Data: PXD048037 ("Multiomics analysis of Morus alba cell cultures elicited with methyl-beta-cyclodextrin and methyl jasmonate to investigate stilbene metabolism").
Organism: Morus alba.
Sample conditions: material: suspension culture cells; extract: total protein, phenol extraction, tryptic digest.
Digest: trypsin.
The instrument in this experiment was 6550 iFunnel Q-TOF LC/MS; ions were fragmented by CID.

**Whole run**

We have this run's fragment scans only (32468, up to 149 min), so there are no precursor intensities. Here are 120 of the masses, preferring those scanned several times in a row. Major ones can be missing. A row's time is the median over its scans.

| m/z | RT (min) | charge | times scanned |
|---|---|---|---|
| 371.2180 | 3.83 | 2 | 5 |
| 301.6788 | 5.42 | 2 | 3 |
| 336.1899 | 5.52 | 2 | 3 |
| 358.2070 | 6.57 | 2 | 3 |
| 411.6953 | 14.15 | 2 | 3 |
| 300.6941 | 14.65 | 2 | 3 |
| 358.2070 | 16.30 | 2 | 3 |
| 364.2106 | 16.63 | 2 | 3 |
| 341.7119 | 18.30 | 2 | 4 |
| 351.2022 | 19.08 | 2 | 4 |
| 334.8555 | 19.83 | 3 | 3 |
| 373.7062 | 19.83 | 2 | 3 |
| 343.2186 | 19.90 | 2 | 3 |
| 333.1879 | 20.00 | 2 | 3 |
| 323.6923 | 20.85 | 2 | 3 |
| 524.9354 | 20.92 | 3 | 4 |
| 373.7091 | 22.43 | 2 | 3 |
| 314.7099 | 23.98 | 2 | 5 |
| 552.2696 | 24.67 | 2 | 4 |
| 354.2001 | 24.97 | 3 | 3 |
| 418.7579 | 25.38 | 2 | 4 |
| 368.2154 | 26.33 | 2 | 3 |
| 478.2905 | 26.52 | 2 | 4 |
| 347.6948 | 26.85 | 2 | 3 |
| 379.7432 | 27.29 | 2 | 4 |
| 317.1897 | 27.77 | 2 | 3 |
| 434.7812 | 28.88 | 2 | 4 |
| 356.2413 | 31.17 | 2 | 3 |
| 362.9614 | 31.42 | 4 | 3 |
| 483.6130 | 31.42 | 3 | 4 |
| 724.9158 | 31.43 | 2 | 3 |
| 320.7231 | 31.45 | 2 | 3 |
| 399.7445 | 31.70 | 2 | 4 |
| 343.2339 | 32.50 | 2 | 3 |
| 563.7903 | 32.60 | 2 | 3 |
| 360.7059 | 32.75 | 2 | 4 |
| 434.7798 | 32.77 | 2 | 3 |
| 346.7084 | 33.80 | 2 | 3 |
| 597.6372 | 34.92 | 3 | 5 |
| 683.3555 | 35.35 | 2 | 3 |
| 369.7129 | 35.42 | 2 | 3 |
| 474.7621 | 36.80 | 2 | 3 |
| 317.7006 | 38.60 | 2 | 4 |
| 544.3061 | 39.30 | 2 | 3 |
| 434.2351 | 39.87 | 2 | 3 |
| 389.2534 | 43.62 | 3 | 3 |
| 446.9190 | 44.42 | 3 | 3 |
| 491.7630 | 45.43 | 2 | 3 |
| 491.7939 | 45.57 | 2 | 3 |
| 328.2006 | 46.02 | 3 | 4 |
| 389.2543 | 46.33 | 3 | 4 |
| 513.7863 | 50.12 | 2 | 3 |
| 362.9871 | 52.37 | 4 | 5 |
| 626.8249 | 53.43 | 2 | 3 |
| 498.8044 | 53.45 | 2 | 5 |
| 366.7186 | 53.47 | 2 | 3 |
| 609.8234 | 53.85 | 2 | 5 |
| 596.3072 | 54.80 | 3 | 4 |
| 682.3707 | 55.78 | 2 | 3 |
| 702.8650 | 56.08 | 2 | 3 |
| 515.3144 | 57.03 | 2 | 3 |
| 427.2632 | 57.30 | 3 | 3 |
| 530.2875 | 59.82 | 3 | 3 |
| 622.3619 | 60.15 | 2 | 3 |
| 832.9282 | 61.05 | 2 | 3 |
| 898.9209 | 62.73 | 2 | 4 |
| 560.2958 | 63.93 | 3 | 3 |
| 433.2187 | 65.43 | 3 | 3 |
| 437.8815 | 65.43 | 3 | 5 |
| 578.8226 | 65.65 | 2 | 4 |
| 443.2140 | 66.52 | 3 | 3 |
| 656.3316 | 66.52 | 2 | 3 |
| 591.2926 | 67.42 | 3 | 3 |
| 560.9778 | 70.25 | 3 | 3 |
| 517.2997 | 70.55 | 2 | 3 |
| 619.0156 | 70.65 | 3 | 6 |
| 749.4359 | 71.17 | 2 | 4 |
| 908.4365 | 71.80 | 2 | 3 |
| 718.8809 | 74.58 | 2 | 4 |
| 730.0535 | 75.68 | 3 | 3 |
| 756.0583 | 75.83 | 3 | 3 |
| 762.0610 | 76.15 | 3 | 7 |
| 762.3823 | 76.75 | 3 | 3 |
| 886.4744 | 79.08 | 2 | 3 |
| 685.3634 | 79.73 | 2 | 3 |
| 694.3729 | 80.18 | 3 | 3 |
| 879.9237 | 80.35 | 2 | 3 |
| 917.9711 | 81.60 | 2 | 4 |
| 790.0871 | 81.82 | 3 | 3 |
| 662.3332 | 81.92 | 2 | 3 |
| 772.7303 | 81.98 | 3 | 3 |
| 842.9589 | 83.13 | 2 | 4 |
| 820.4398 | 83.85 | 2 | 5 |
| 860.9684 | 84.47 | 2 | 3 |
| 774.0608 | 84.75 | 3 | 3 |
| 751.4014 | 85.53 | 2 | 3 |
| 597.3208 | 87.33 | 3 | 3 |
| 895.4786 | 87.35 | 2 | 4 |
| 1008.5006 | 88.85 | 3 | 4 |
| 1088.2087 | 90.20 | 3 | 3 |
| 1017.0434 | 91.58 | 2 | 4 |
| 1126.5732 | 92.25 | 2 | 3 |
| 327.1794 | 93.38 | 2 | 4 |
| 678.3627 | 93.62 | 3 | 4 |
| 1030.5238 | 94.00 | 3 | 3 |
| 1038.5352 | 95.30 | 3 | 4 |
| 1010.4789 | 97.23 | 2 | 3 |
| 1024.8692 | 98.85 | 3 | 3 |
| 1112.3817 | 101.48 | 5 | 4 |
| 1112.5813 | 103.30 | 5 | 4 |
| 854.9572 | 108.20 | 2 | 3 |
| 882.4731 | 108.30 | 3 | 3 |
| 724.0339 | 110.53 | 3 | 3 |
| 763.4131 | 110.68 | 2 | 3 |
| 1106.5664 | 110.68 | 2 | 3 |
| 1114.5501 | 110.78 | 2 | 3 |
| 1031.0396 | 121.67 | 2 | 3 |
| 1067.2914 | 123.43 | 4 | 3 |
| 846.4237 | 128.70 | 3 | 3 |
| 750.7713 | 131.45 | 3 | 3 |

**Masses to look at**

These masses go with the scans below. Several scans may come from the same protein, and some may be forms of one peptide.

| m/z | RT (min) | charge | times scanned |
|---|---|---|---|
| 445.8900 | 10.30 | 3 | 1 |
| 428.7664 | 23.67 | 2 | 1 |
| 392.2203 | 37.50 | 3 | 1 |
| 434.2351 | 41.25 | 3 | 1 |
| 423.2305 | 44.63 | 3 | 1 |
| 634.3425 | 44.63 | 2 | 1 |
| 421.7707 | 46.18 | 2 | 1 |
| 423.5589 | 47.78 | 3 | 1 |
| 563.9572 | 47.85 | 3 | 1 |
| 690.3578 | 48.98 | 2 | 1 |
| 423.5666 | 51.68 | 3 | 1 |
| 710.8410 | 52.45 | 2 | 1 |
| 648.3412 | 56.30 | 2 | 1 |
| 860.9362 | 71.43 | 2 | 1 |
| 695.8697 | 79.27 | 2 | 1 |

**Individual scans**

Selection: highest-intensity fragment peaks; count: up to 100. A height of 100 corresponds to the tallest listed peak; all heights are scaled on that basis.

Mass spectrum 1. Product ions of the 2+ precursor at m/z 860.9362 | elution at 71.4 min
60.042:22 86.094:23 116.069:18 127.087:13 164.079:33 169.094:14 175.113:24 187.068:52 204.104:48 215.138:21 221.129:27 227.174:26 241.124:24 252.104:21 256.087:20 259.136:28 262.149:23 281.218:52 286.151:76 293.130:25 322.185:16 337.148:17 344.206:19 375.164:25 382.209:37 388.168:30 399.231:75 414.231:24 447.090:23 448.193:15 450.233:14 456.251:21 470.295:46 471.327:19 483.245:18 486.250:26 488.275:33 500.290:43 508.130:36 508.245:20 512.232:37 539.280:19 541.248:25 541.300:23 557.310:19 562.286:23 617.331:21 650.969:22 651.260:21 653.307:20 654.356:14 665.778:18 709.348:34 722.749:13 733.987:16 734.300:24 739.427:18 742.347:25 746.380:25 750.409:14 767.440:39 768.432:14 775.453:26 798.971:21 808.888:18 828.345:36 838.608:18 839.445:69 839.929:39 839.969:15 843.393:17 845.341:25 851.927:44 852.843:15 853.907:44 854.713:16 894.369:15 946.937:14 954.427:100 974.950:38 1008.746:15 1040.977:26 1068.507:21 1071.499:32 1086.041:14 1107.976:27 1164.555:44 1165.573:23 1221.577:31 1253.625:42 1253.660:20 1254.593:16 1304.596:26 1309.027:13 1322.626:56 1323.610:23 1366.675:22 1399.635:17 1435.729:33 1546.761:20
Top hit: NK[+43.0058]LTGPIPDSFGEFR (moderate, 70%); alternatively [+43.0058]-NKLTGPIPDSFGEFR (very low, 15%)
Labelled peaks for the first candidate: 86.094 (imm L/I) | 286.151 (b2) | 322.185 (y2) | 382.209 (b3-NH3) | 399.231 (b3) | 500.290 (b4) | 508.245 (y4) | 557.310 (b5) | 653.307 (y12-NH3++) | 654.356 (b6) | 709.348 (y13-H2O++) | 742.347 (y6) | 750.409 (b7-NH3) | 767.440 (b7) | 851.927 (p-H2O++) | 954.427 (y8) | 1164.555 (y10) | 1221.577 (y11) | 1253.625 (b12-NH3) | 1322.626 (y12) | 1435.729 (y13) | 1546.761 (b14)

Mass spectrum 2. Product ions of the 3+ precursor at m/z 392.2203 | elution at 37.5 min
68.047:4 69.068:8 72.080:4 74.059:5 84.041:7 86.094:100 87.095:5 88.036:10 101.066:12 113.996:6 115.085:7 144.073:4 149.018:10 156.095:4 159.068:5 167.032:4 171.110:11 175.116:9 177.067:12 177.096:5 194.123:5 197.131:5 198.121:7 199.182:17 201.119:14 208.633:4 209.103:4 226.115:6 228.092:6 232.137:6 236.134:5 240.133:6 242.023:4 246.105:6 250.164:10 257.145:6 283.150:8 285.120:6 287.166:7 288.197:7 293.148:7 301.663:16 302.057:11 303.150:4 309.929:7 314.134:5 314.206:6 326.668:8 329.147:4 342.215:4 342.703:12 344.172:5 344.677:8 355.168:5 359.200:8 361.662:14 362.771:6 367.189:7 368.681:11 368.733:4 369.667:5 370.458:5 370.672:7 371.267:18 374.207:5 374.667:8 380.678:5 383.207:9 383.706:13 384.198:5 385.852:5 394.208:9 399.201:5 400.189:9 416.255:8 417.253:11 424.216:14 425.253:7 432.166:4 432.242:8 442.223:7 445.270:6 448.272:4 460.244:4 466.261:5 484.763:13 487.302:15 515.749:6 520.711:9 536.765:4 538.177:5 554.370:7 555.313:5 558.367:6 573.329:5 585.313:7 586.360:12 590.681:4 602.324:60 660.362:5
Top hit: ISGTTIDAQLR (high, 95%)
Labelled peaks: 74.059 (imm T) | 86.094 (imm L/I) | 175.116 (y1) | 208.633 (y3++) | 240.133 (b3-H2O) | 293.148 (y5-NH3++) | 301.663 (y5++) | 359.200 (b4) | 416.255 (y3) | 432.242 (a5) | 442.223 (b5-H2O) | 460.244 (b5) | 487.302 (y4) | 555.313 (b6-H2O) | 573.329 (b6) | 602.324 (y5)

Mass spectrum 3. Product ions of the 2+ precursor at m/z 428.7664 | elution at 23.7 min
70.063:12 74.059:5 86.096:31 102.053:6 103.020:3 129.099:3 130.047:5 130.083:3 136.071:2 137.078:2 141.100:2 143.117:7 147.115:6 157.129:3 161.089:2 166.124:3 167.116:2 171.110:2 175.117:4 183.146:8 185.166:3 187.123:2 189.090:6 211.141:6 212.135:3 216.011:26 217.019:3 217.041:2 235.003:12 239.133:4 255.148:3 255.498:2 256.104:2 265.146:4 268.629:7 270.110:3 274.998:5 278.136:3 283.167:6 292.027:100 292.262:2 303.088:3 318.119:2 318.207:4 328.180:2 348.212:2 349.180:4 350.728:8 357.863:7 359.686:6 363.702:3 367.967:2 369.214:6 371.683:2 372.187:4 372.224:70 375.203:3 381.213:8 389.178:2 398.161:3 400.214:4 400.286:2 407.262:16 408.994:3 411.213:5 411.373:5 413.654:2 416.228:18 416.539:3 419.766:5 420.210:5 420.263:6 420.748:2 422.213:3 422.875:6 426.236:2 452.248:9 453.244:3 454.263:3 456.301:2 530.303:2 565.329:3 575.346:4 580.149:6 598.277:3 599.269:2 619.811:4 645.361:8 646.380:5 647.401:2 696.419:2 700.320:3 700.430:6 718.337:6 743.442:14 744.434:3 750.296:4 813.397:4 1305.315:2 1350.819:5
Top hit: IPASLGK[+43.0058]K (high, 90%)
Labelled peaks: 70.063 (imm P) | 86.096 (imm L/I) | 147.115 (y1) | 183.146 (a2) | 211.141 (b2) | 318.207 (y2) | 369.214 (b4) | 372.224 (y7++) | 419.766 (p-H2O++) | 426.236 (internal PASLG) | 575.346 (y5) | 646.380 (y6) | 743.442 (y7)

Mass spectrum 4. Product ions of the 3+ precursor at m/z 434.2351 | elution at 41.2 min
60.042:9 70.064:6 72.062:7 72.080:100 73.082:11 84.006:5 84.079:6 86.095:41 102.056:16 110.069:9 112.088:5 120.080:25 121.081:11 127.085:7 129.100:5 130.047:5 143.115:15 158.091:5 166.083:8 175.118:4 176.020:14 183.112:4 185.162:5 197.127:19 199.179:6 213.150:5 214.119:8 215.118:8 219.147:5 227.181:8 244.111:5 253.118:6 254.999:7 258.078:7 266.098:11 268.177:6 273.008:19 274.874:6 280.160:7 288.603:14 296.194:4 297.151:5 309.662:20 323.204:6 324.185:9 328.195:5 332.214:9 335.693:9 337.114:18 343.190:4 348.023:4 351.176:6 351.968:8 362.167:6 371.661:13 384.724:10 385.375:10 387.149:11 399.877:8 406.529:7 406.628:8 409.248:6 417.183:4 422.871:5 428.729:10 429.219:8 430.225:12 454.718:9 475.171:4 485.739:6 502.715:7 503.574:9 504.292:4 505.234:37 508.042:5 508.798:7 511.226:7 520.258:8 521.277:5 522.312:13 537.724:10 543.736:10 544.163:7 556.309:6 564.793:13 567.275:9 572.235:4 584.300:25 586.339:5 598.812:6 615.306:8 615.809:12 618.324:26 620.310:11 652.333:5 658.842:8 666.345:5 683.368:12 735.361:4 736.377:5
Top hit: QLVNEVISENR (high, 85%)
Labelled peaks: 72.080 (imm V) | 73.082 (imm V isotope) | 86.095 (imm L/I) | 158.091 (y1-NH3) | 175.118 (y1) | 253.118 (y4++) | 309.662 (y5++) | 323.204 (b3-H2O) | 505.234 (y4) | 556.309 (a5) | 567.275 (b5-NH3) | 584.300 (b5) | 666.345 (b6-NH3) | 683.368 (b6)

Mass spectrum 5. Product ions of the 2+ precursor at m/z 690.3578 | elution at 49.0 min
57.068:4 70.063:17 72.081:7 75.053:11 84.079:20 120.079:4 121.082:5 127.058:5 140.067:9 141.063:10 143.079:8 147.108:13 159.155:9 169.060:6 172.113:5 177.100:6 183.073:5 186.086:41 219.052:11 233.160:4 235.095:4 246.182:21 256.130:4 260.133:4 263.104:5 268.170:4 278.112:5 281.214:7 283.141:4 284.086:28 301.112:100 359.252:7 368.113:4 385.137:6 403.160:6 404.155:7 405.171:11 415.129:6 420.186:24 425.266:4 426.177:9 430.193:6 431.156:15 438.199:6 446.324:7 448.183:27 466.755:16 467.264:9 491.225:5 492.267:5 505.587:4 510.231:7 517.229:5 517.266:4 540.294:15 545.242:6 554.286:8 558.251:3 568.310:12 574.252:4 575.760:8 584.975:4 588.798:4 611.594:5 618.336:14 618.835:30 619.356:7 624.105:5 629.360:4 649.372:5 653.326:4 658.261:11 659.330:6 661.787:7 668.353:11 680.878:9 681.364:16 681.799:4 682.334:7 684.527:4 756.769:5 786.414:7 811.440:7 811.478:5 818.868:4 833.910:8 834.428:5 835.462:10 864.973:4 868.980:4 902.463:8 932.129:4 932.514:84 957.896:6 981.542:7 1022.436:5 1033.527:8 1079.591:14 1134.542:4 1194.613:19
Top hit: GQDFPAQNYIVK (high, 90%)
Labelled peaks: 70.063 (imm P) | 72.081 (imm V) | 120.079 (imm F) | 169.060 (b2-NH3) | 186.086 (b2) | 246.182 (y2) | 263.104 (internal DF) | 278.112 (internal NY) | 284.086 (b3-NH3) | 301.112 (b3) | 420.186 (a4) | 431.156 (b4-NH3) | 448.183 (b4) | 466.755 (y8++) | 540.294 (y9++) | 545.242 (b5) | 588.798 (y10-H2O++) | 619.356 (y5-NH3) | 653.326 (y11-NH3++) | 835.462 (y7) | 932.514 (y8) | 1079.591 (y9) | 1134.542 (b10) | 1194.613 (y10)

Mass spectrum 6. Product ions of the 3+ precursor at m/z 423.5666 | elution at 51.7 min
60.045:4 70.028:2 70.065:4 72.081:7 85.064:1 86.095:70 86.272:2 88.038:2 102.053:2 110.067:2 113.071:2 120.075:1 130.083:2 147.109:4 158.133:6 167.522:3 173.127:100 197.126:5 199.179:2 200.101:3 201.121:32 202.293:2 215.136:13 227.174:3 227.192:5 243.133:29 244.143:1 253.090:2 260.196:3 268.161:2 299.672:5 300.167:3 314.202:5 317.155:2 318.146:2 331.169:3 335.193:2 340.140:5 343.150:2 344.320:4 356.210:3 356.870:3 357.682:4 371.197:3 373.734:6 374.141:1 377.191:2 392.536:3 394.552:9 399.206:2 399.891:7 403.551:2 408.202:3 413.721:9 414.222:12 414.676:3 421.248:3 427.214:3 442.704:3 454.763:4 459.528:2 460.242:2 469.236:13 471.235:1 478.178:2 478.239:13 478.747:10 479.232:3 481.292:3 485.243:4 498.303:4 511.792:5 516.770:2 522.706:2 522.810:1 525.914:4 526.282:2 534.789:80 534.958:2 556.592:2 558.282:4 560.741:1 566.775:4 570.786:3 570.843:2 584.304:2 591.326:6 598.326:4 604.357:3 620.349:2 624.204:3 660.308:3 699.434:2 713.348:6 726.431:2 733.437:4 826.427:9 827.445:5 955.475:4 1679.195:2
Top hit: SLIELDLSHNK (very high, 99%)
Labelled peaks: 60.045 (a1) | 86.095 (imm L/I) | 88.038 (imm D) | 102.053 (imm E) | 130.083 (y1-NH3) | 147.109 (y1) | 173.127 (a2) | 199.179 (internal LI-CO) | 201.121 (b2) | 215.136 (internal IE-CO) | 227.174 (internal LI) | 243.133 (internal IE) | 299.672 (y5++) | 314.202 (b3) | 394.552 (y10+++) | 413.721 (y7++) | 469.236 (y8-H2O++) | 478.239 (y8++) | 485.243 (y4) | 526.282 (y9-NH3++) | 534.789 (y9++) | 591.326 (y10++) | 598.326 (y5) | 713.348 (y6) | 826.427 (y7) | 955.475 (y8)

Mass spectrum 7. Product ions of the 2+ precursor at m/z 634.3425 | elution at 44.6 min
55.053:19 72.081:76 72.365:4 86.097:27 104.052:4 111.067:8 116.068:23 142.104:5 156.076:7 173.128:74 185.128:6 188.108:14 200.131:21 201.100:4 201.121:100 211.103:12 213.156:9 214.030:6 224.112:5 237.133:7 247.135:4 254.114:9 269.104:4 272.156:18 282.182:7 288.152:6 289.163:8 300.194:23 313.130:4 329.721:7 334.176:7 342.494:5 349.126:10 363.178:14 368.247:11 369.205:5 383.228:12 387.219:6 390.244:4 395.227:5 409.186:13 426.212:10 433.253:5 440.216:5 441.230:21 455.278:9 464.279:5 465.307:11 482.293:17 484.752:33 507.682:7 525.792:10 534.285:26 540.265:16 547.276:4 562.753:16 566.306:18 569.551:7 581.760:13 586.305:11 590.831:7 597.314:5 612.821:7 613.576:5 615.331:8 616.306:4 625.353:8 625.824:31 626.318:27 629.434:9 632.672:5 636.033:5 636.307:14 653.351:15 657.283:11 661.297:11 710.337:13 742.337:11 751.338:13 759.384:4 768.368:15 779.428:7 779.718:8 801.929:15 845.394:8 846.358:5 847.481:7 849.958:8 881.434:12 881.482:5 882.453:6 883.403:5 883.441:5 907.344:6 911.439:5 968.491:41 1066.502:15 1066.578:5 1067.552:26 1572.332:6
Top hit: SLVSLDLNHNR (very high, 99%)
Labelled peaks: 72.081 (imm V) | 86.097 (imm L/I) | 173.128 (a2) | 201.121 (b2) | 282.182 (b3-H2O) | 289.163 (y2) | 300.194 (b3) | 387.219 (b4) | 409.186 (y3-NH3) | 426.212 (y3) | 441.230 (y7++) | 482.293 (b5-H2O) | 484.752 (y8++) | 534.285 (y9++) | 540.265 (y4) | 547.276 (b10++) | 590.831 (y10++) | 597.314 (b6-H2O) | 615.331 (b6) | 625.824 (p-NH3++) | 653.351 (y5) | 751.338 (y6-NH3) | 768.368 (y6) | 968.491 (y8) | 1067.552 (y9)

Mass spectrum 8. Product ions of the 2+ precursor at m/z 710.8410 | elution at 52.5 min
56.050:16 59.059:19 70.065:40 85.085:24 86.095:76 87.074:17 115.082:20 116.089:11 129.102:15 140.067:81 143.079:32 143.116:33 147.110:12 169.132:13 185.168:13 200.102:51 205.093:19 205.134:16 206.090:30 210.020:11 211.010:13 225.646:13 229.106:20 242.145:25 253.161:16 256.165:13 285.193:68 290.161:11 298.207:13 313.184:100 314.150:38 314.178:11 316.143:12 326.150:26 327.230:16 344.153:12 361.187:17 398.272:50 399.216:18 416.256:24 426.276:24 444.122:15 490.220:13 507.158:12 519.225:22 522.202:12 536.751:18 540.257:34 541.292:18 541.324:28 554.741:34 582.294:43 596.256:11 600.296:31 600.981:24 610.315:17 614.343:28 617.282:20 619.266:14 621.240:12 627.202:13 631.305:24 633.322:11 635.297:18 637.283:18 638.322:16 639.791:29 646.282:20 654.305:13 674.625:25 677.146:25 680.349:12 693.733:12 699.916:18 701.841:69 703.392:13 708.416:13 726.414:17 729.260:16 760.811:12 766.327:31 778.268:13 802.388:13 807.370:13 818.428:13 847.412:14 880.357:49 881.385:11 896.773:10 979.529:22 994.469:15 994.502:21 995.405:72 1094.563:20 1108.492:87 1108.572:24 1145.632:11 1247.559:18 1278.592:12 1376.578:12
Top hit: AAGILDNFEEGER (very high, 99%)
Labelled peaks: 86.095 (imm L/I) | 143.079 (b2) | 200.102 (b3) | 285.193 (a4) | 313.184 (b4) | 344.153 (y3-NH3) | 361.187 (y3) | 398.272 (a5) | 426.276 (b5) | 490.220 (y4) | 541.292 (b6) | 554.741 (y9++) | 619.266 (y5) | 638.322 (b7-NH3) | 639.791 (y11++) | 701.841 (p-H2O++) | 766.327 (y6) | 802.388 (b8) | 880.357 (y7) | 995.405 (y8) | 1108.492 (y9) | 1278.592 (y11)

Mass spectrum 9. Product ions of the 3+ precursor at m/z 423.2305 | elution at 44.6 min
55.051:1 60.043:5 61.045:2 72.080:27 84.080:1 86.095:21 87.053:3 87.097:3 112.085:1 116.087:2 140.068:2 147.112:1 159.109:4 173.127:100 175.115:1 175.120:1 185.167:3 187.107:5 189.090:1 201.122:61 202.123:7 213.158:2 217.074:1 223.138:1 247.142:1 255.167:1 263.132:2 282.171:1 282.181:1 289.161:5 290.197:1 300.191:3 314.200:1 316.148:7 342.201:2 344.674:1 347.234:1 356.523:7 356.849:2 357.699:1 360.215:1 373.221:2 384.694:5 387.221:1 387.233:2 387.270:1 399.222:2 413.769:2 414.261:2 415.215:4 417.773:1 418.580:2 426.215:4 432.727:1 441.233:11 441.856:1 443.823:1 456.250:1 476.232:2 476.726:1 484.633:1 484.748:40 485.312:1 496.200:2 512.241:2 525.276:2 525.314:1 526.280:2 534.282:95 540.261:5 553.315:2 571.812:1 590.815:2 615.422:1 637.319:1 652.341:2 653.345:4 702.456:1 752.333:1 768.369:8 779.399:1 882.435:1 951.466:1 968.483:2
The same neutral mass as scan 7, in a different charge state and at about the same time. The peaks in common include scan 7's y3, y4, y5, y6, y7++, y8, y8++ and y9++.
Top hit: SLVSLDLNHNR (very high, 99%)
Labelled peaks: 60.043 (imm S) | 72.080 (imm V) | 86.095 (imm L/I) | 87.097 (imm L/I isotope) | 173.127 (a2) | 175.120 (y1) | 187.107 (internal VS) | 201.122 (b2) | 202.123 (b2 isotope) | 213.158 (internal LV) | 282.181 (b3-H2O) | 289.161 (y2) | 300.191 (b3) | 316.148 (internal SLD) | 342.201 (internal LDL) | 356.523 (y9+++) | 384.694 (y6++) | 387.221 (b4) | 415.215 (internal VSLD) | 426.215 (y3) | 441.233 (y7++) | 476.232 (y8-NH3++) | 484.748 (y8++) | 525.276 (y9-H2O++) | 534.282 (y9++) | 540.261 (y4) | 590.815 (y10++) | 653.345 (y5) | 768.369 (y6) | 951.466 (y8-NH3) | 968.483 (y8)

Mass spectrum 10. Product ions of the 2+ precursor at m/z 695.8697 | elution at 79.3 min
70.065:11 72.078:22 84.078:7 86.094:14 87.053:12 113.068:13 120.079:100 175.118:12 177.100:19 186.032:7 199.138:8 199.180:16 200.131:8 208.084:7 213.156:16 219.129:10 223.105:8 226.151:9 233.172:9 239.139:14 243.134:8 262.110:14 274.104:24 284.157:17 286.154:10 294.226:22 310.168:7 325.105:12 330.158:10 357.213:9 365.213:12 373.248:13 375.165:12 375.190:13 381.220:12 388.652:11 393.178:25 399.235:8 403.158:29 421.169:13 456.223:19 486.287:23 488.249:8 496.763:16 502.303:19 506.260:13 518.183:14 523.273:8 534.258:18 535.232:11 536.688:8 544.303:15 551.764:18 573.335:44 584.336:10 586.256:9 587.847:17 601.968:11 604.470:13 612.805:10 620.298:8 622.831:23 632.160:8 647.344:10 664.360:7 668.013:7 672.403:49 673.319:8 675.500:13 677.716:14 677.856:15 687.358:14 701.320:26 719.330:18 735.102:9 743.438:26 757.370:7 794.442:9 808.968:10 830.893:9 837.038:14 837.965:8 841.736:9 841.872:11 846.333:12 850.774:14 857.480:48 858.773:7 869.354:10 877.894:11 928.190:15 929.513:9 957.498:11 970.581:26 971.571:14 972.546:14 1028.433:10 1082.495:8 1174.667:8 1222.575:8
Top hit: ESGFLNAVAEVVR (very high, 99%)
Labelled peaks: 72.078 (imm V) | 86.094 (imm L/I) | 120.079 (imm F) | 175.118 (y1) | 274.104 (b3) | 393.178 (a4) | 403.158 (b4-H2O) | 421.169 (b4) | 502.303 (y4) | 506.260 (a5) | 534.258 (b5) | 573.335 (y5) | 622.831 (y12-NH3++) | 672.403 (y6) | 687.358 (p-NH3++) | 701.320 (b7-H2O) | 719.330 (b7) | 743.438 (y7) | 857.480 (y8) | 970.581 (y9) | 1174.667 (y11)

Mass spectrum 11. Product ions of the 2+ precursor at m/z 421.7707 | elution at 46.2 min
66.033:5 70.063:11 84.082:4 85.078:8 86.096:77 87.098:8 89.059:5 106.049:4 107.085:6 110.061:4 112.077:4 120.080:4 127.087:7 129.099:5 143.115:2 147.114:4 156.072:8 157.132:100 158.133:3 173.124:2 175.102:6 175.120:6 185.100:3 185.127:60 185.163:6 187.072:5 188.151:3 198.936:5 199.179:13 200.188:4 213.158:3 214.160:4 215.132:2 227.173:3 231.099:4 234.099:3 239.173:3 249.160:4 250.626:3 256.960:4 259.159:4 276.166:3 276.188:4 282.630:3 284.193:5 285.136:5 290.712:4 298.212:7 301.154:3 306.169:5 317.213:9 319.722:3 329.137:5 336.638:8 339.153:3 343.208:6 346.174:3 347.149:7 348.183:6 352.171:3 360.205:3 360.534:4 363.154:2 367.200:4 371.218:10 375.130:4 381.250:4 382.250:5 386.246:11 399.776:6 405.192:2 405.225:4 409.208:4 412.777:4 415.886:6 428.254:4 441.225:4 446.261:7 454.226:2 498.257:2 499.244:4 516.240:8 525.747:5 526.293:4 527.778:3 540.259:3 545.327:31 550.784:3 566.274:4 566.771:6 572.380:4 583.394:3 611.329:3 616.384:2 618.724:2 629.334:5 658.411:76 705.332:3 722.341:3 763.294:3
Top hit: AILVEGLK (high, 90%); alternatively AIIEVLGK (very low, 10%)
Labelled peaks for the first candidate: 86.096 (imm L/I) | 87.098 (imm L/I isotope) | 147.114 (y1) | 157.132 (a2) | 185.127 (b2) | 185.163 (internal LV-CO) | 187.072 (internal EG) | 199.179 (internal IL-CO) | 213.158 (internal LV) | 227.173 (internal IL) | 298.212 (b3) | 317.213 (y3) | 386.246 (y7++) | 428.254 (y4-H2O) | 446.261 (y4) | 545.327 (y5) | 658.411 (y6)

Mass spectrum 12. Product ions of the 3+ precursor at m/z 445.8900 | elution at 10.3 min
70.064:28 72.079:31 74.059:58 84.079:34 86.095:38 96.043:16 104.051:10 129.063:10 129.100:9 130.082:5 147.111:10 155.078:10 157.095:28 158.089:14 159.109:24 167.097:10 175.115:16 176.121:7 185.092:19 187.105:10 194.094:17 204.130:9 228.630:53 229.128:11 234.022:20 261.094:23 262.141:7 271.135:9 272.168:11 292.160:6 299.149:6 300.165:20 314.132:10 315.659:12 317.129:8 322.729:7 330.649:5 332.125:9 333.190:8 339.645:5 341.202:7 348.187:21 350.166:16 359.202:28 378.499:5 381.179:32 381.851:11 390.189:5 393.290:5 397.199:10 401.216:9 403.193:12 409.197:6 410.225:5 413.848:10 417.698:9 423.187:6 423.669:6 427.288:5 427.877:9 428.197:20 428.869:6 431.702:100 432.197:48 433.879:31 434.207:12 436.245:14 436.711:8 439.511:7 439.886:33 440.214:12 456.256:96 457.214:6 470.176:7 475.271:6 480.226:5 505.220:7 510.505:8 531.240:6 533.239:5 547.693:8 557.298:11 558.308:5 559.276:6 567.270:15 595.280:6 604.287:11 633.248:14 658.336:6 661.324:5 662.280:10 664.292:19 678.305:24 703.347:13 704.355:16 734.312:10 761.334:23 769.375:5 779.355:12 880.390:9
Top hit: KYEEQTTPPSR (very high, 99%)
Labelled peaks: 70.064 (imm P) | 74.059 (imm T) | 158.089 (y1-NH3) | 175.115 (y1) | 228.630 (y4++) | 292.160 (b2) | 330.649 (b5-H2O++) | 359.202 (y3) | 381.179 (b6-H2O++) | 390.189 (b6++) | 403.193 (b3-H2O) | 431.702 (b7-H2O++) | 432.197 (b7-NH3++) | 439.886 (p-H2O+++) | 440.214 (p-NH3+++) | 456.256 (y4) | 480.226 (b8-H2O++) | 557.298 (y5) | 595.280 (y10-H2O++) | 604.287 (y10++) | 658.336 (y6) | 678.305 (b5) | 761.334 (b6-H2O) | 769.375 (y7-NH3) | 779.355 (b6) | 880.390 (b7)

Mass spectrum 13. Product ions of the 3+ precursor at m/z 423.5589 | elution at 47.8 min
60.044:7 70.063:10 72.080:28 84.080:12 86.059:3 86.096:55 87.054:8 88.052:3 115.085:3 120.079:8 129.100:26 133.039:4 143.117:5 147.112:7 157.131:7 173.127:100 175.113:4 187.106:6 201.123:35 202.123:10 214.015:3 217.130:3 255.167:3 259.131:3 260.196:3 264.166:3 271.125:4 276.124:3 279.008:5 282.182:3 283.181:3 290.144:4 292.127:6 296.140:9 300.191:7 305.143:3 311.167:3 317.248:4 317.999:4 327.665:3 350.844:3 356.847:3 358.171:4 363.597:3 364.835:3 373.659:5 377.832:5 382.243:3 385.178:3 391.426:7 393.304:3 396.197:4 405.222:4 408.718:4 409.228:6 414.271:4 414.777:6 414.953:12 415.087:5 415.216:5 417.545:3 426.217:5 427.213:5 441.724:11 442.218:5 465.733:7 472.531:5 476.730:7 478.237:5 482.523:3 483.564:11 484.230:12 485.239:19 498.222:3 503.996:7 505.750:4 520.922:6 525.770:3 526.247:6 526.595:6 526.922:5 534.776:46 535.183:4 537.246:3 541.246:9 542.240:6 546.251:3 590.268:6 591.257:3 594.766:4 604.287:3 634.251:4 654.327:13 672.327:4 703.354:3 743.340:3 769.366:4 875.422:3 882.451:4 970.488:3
Relative to scan 7, this peptide measures about 0.98 Da heavier. Shared peaks include scan 7's b2, b3 and y3. Moved by the same mass, divided by the ion's charge: that scan's y4 to 541.246, y5 to 654.327, y6 to 769.366, y7++ to 441.724, y8++ to 485.239.
Top hit: SLVSLDLN[+0.9840]HNR (moderate, 65%); alternatively SLVSLDLNHN[+0.9840]R (very low, 35%)
Labelled peaks for the first candidate: 60.044 (a1) | 72.080 (imm V) | 86.096 (imm L/I) | 87.054 (imm N) | 173.127 (a2) | 187.106 (internal VS) | 201.123 (b2) | 271.125 (y4++) | 282.182 (b3-H2O) | 300.191 (b3) | 327.665 (y5++) | 385.178 (y6++) | 415.216 (internal VSLD) | 426.217 (y3) | 441.724 (y7++) | 476.730 (y8-NH3++) | 485.239 (y8++) | 525.770 (y9-H2O++) | 534.776 (y9++) | 541.246 (y4) | 654.327 (y5) | 769.366 (y6) | 882.451 (y7)

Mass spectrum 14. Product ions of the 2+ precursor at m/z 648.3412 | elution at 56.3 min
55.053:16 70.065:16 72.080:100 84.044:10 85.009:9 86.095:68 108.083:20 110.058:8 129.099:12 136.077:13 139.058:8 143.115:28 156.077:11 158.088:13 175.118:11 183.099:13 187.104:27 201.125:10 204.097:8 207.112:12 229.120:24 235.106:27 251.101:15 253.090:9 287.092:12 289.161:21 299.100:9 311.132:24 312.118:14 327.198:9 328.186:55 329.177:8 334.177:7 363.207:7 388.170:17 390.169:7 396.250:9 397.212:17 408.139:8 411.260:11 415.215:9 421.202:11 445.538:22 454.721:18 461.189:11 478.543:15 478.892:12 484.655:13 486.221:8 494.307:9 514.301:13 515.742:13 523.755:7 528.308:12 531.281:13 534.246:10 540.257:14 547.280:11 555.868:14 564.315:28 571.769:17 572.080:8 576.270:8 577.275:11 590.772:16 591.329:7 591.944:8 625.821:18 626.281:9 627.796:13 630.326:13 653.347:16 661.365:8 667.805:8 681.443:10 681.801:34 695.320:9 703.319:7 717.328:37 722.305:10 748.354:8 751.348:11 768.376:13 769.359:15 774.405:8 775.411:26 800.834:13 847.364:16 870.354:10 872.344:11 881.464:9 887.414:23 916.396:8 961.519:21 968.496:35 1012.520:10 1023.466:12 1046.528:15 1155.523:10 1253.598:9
Against scan 7, this peptide measures about 28.00 Da heavier. Recurring here: scan 7's y2, y4, y5, y6 and y8. Moved by the same mass: that scan's b2 to 229.120, b3 to 328.186, b4 to 415.215.
Top hit: [+27.9949]-SLVSLDLNHNR (moderate, 75%); alternatively S[+27.9949]LVSLDLNHNR (very low, 10%)
Labelled peaks for the first candidate: 72.080 (imm V) | 86.095 (imm L/I) | 175.118 (y1) | 201.125 (a2) | 229.120 (b2) | 289.161 (y2) | 328.186 (b3) | 397.212 (b4-H2O) | 415.215 (b4) | 528.308 (b5) | 540.257 (y4) | 653.347 (y5) | 751.348 (y6-NH3) | 768.376 (y6) | 881.464 (y7) | 968.496 (y8)

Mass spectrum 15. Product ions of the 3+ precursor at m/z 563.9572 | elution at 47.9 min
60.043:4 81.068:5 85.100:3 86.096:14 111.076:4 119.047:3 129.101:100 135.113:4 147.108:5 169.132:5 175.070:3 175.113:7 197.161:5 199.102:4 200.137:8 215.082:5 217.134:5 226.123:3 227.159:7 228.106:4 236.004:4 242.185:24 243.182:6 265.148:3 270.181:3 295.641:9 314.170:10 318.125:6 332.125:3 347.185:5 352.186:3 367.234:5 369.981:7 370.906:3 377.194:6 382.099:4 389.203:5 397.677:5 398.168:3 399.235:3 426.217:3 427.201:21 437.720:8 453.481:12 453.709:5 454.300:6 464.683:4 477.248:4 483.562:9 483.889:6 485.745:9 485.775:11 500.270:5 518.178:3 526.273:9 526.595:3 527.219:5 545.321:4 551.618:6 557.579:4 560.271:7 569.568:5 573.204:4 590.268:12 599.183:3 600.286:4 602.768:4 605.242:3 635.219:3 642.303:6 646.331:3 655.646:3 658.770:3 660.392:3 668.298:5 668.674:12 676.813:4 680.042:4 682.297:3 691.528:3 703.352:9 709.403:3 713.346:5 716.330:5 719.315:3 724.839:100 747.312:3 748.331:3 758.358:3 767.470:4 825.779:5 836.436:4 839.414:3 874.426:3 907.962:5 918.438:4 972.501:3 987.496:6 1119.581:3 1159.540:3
Top hit: LKPFNC[+57.0215]NLLYHDR (high, 90%)
Labelled peaks: 86.096 (imm L/I) | 242.185 (b2) | 295.641 (y4++) | 352.186 (y5++) | 427.201 (y3) | 437.720 (b7++) | 483.562 (y11+++) | 485.745 (b8-NH3++) | 590.268 (y4) | 703.352 (y5) | 716.330 (y11-NH3++) | 724.839 (y11++) | 874.426 (b7) | 987.496 (b8)

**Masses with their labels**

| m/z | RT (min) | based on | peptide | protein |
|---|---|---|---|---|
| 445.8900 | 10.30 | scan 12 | KYEEQTTPPSR | Far upstream element-binding protein 2 (W9R3G4) |
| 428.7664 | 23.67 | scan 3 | IPASLGK[+43.0058]K | Polygalacturonase inhibitor (W9SID6) |
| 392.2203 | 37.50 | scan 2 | ISGTTIDAQLR | Formate dehydrogenase, mitochondrial (W9SX88) |
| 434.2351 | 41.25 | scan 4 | QLVNEVISENR | Far upstream element-binding protein 2 (W9R3G4) |
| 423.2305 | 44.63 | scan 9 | SLVSLDLNHNR | Polygalacturonase inhibitor (W9SID6) |
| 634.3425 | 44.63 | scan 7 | SLVSLDLNHNR | Polygalacturonase inhibitor (W9SID6) |
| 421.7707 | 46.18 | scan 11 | AILVEGLK | Methionine aminotransferase (W9QYB1) |
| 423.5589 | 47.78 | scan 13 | SLVSLDLN[+0.9840]HNR (site uncertain) | Polygalacturonase inhibitor (W9SID6) |
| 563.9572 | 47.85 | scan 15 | LKPFNC[+57.0215]NLLYHDR | Formate dehydrogenase, mitochondrial (W9SX88) |
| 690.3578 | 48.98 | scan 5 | GQDFPAQNYIVK | Formate dehydrogenase, mitochondrial (W9SX88) |
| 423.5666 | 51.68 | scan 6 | SLIELDLSHNK | a variant or close relative of Polygalacturonase inhibitor (W9SID6) |
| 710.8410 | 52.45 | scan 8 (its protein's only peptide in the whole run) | AAGILDNFEEGER | NADH-ubiquinone reductase complex 1 MLRQ subunit (W9RCF6) (rests on one peptide) |
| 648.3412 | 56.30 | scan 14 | [+27.9949]-SLVSLDLNHNR (site uncertain) | Polygalacturonase inhibitor (W9SID6) |
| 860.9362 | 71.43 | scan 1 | NK[+43.0058]LTGPIPDSFGEFR (site uncertain) | Polygalacturonase inhibitor (W9SID6) |
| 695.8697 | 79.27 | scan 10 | ESGFLNAVAEVVR | Glutamate--cysteine ligase, chloroplastic (W9QH55) |

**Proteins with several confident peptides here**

- Scans 1, 3, 6, 7, 9, 13 and 14: 4 peptides of Polygalacturonase inhibitor (L484_028058, W9SID6, Morus notabilis) or of its close relatives.
- Scans 2, 5 and 15: 3 peptides of Formate dehydrogenase, mitochondrial (L484_008428, W9SX88, Morus notabilis). These scans cover residues 215-227, 338-348 and 363-374 of its 383 residues.
- Scans 4 and 12: 2 peptides of Far upstream element-binding protein 2 (L484_019523, W9R3G4, Morus notabilis). These scans cover residues 19-29 and 293-303 of its 692 residues.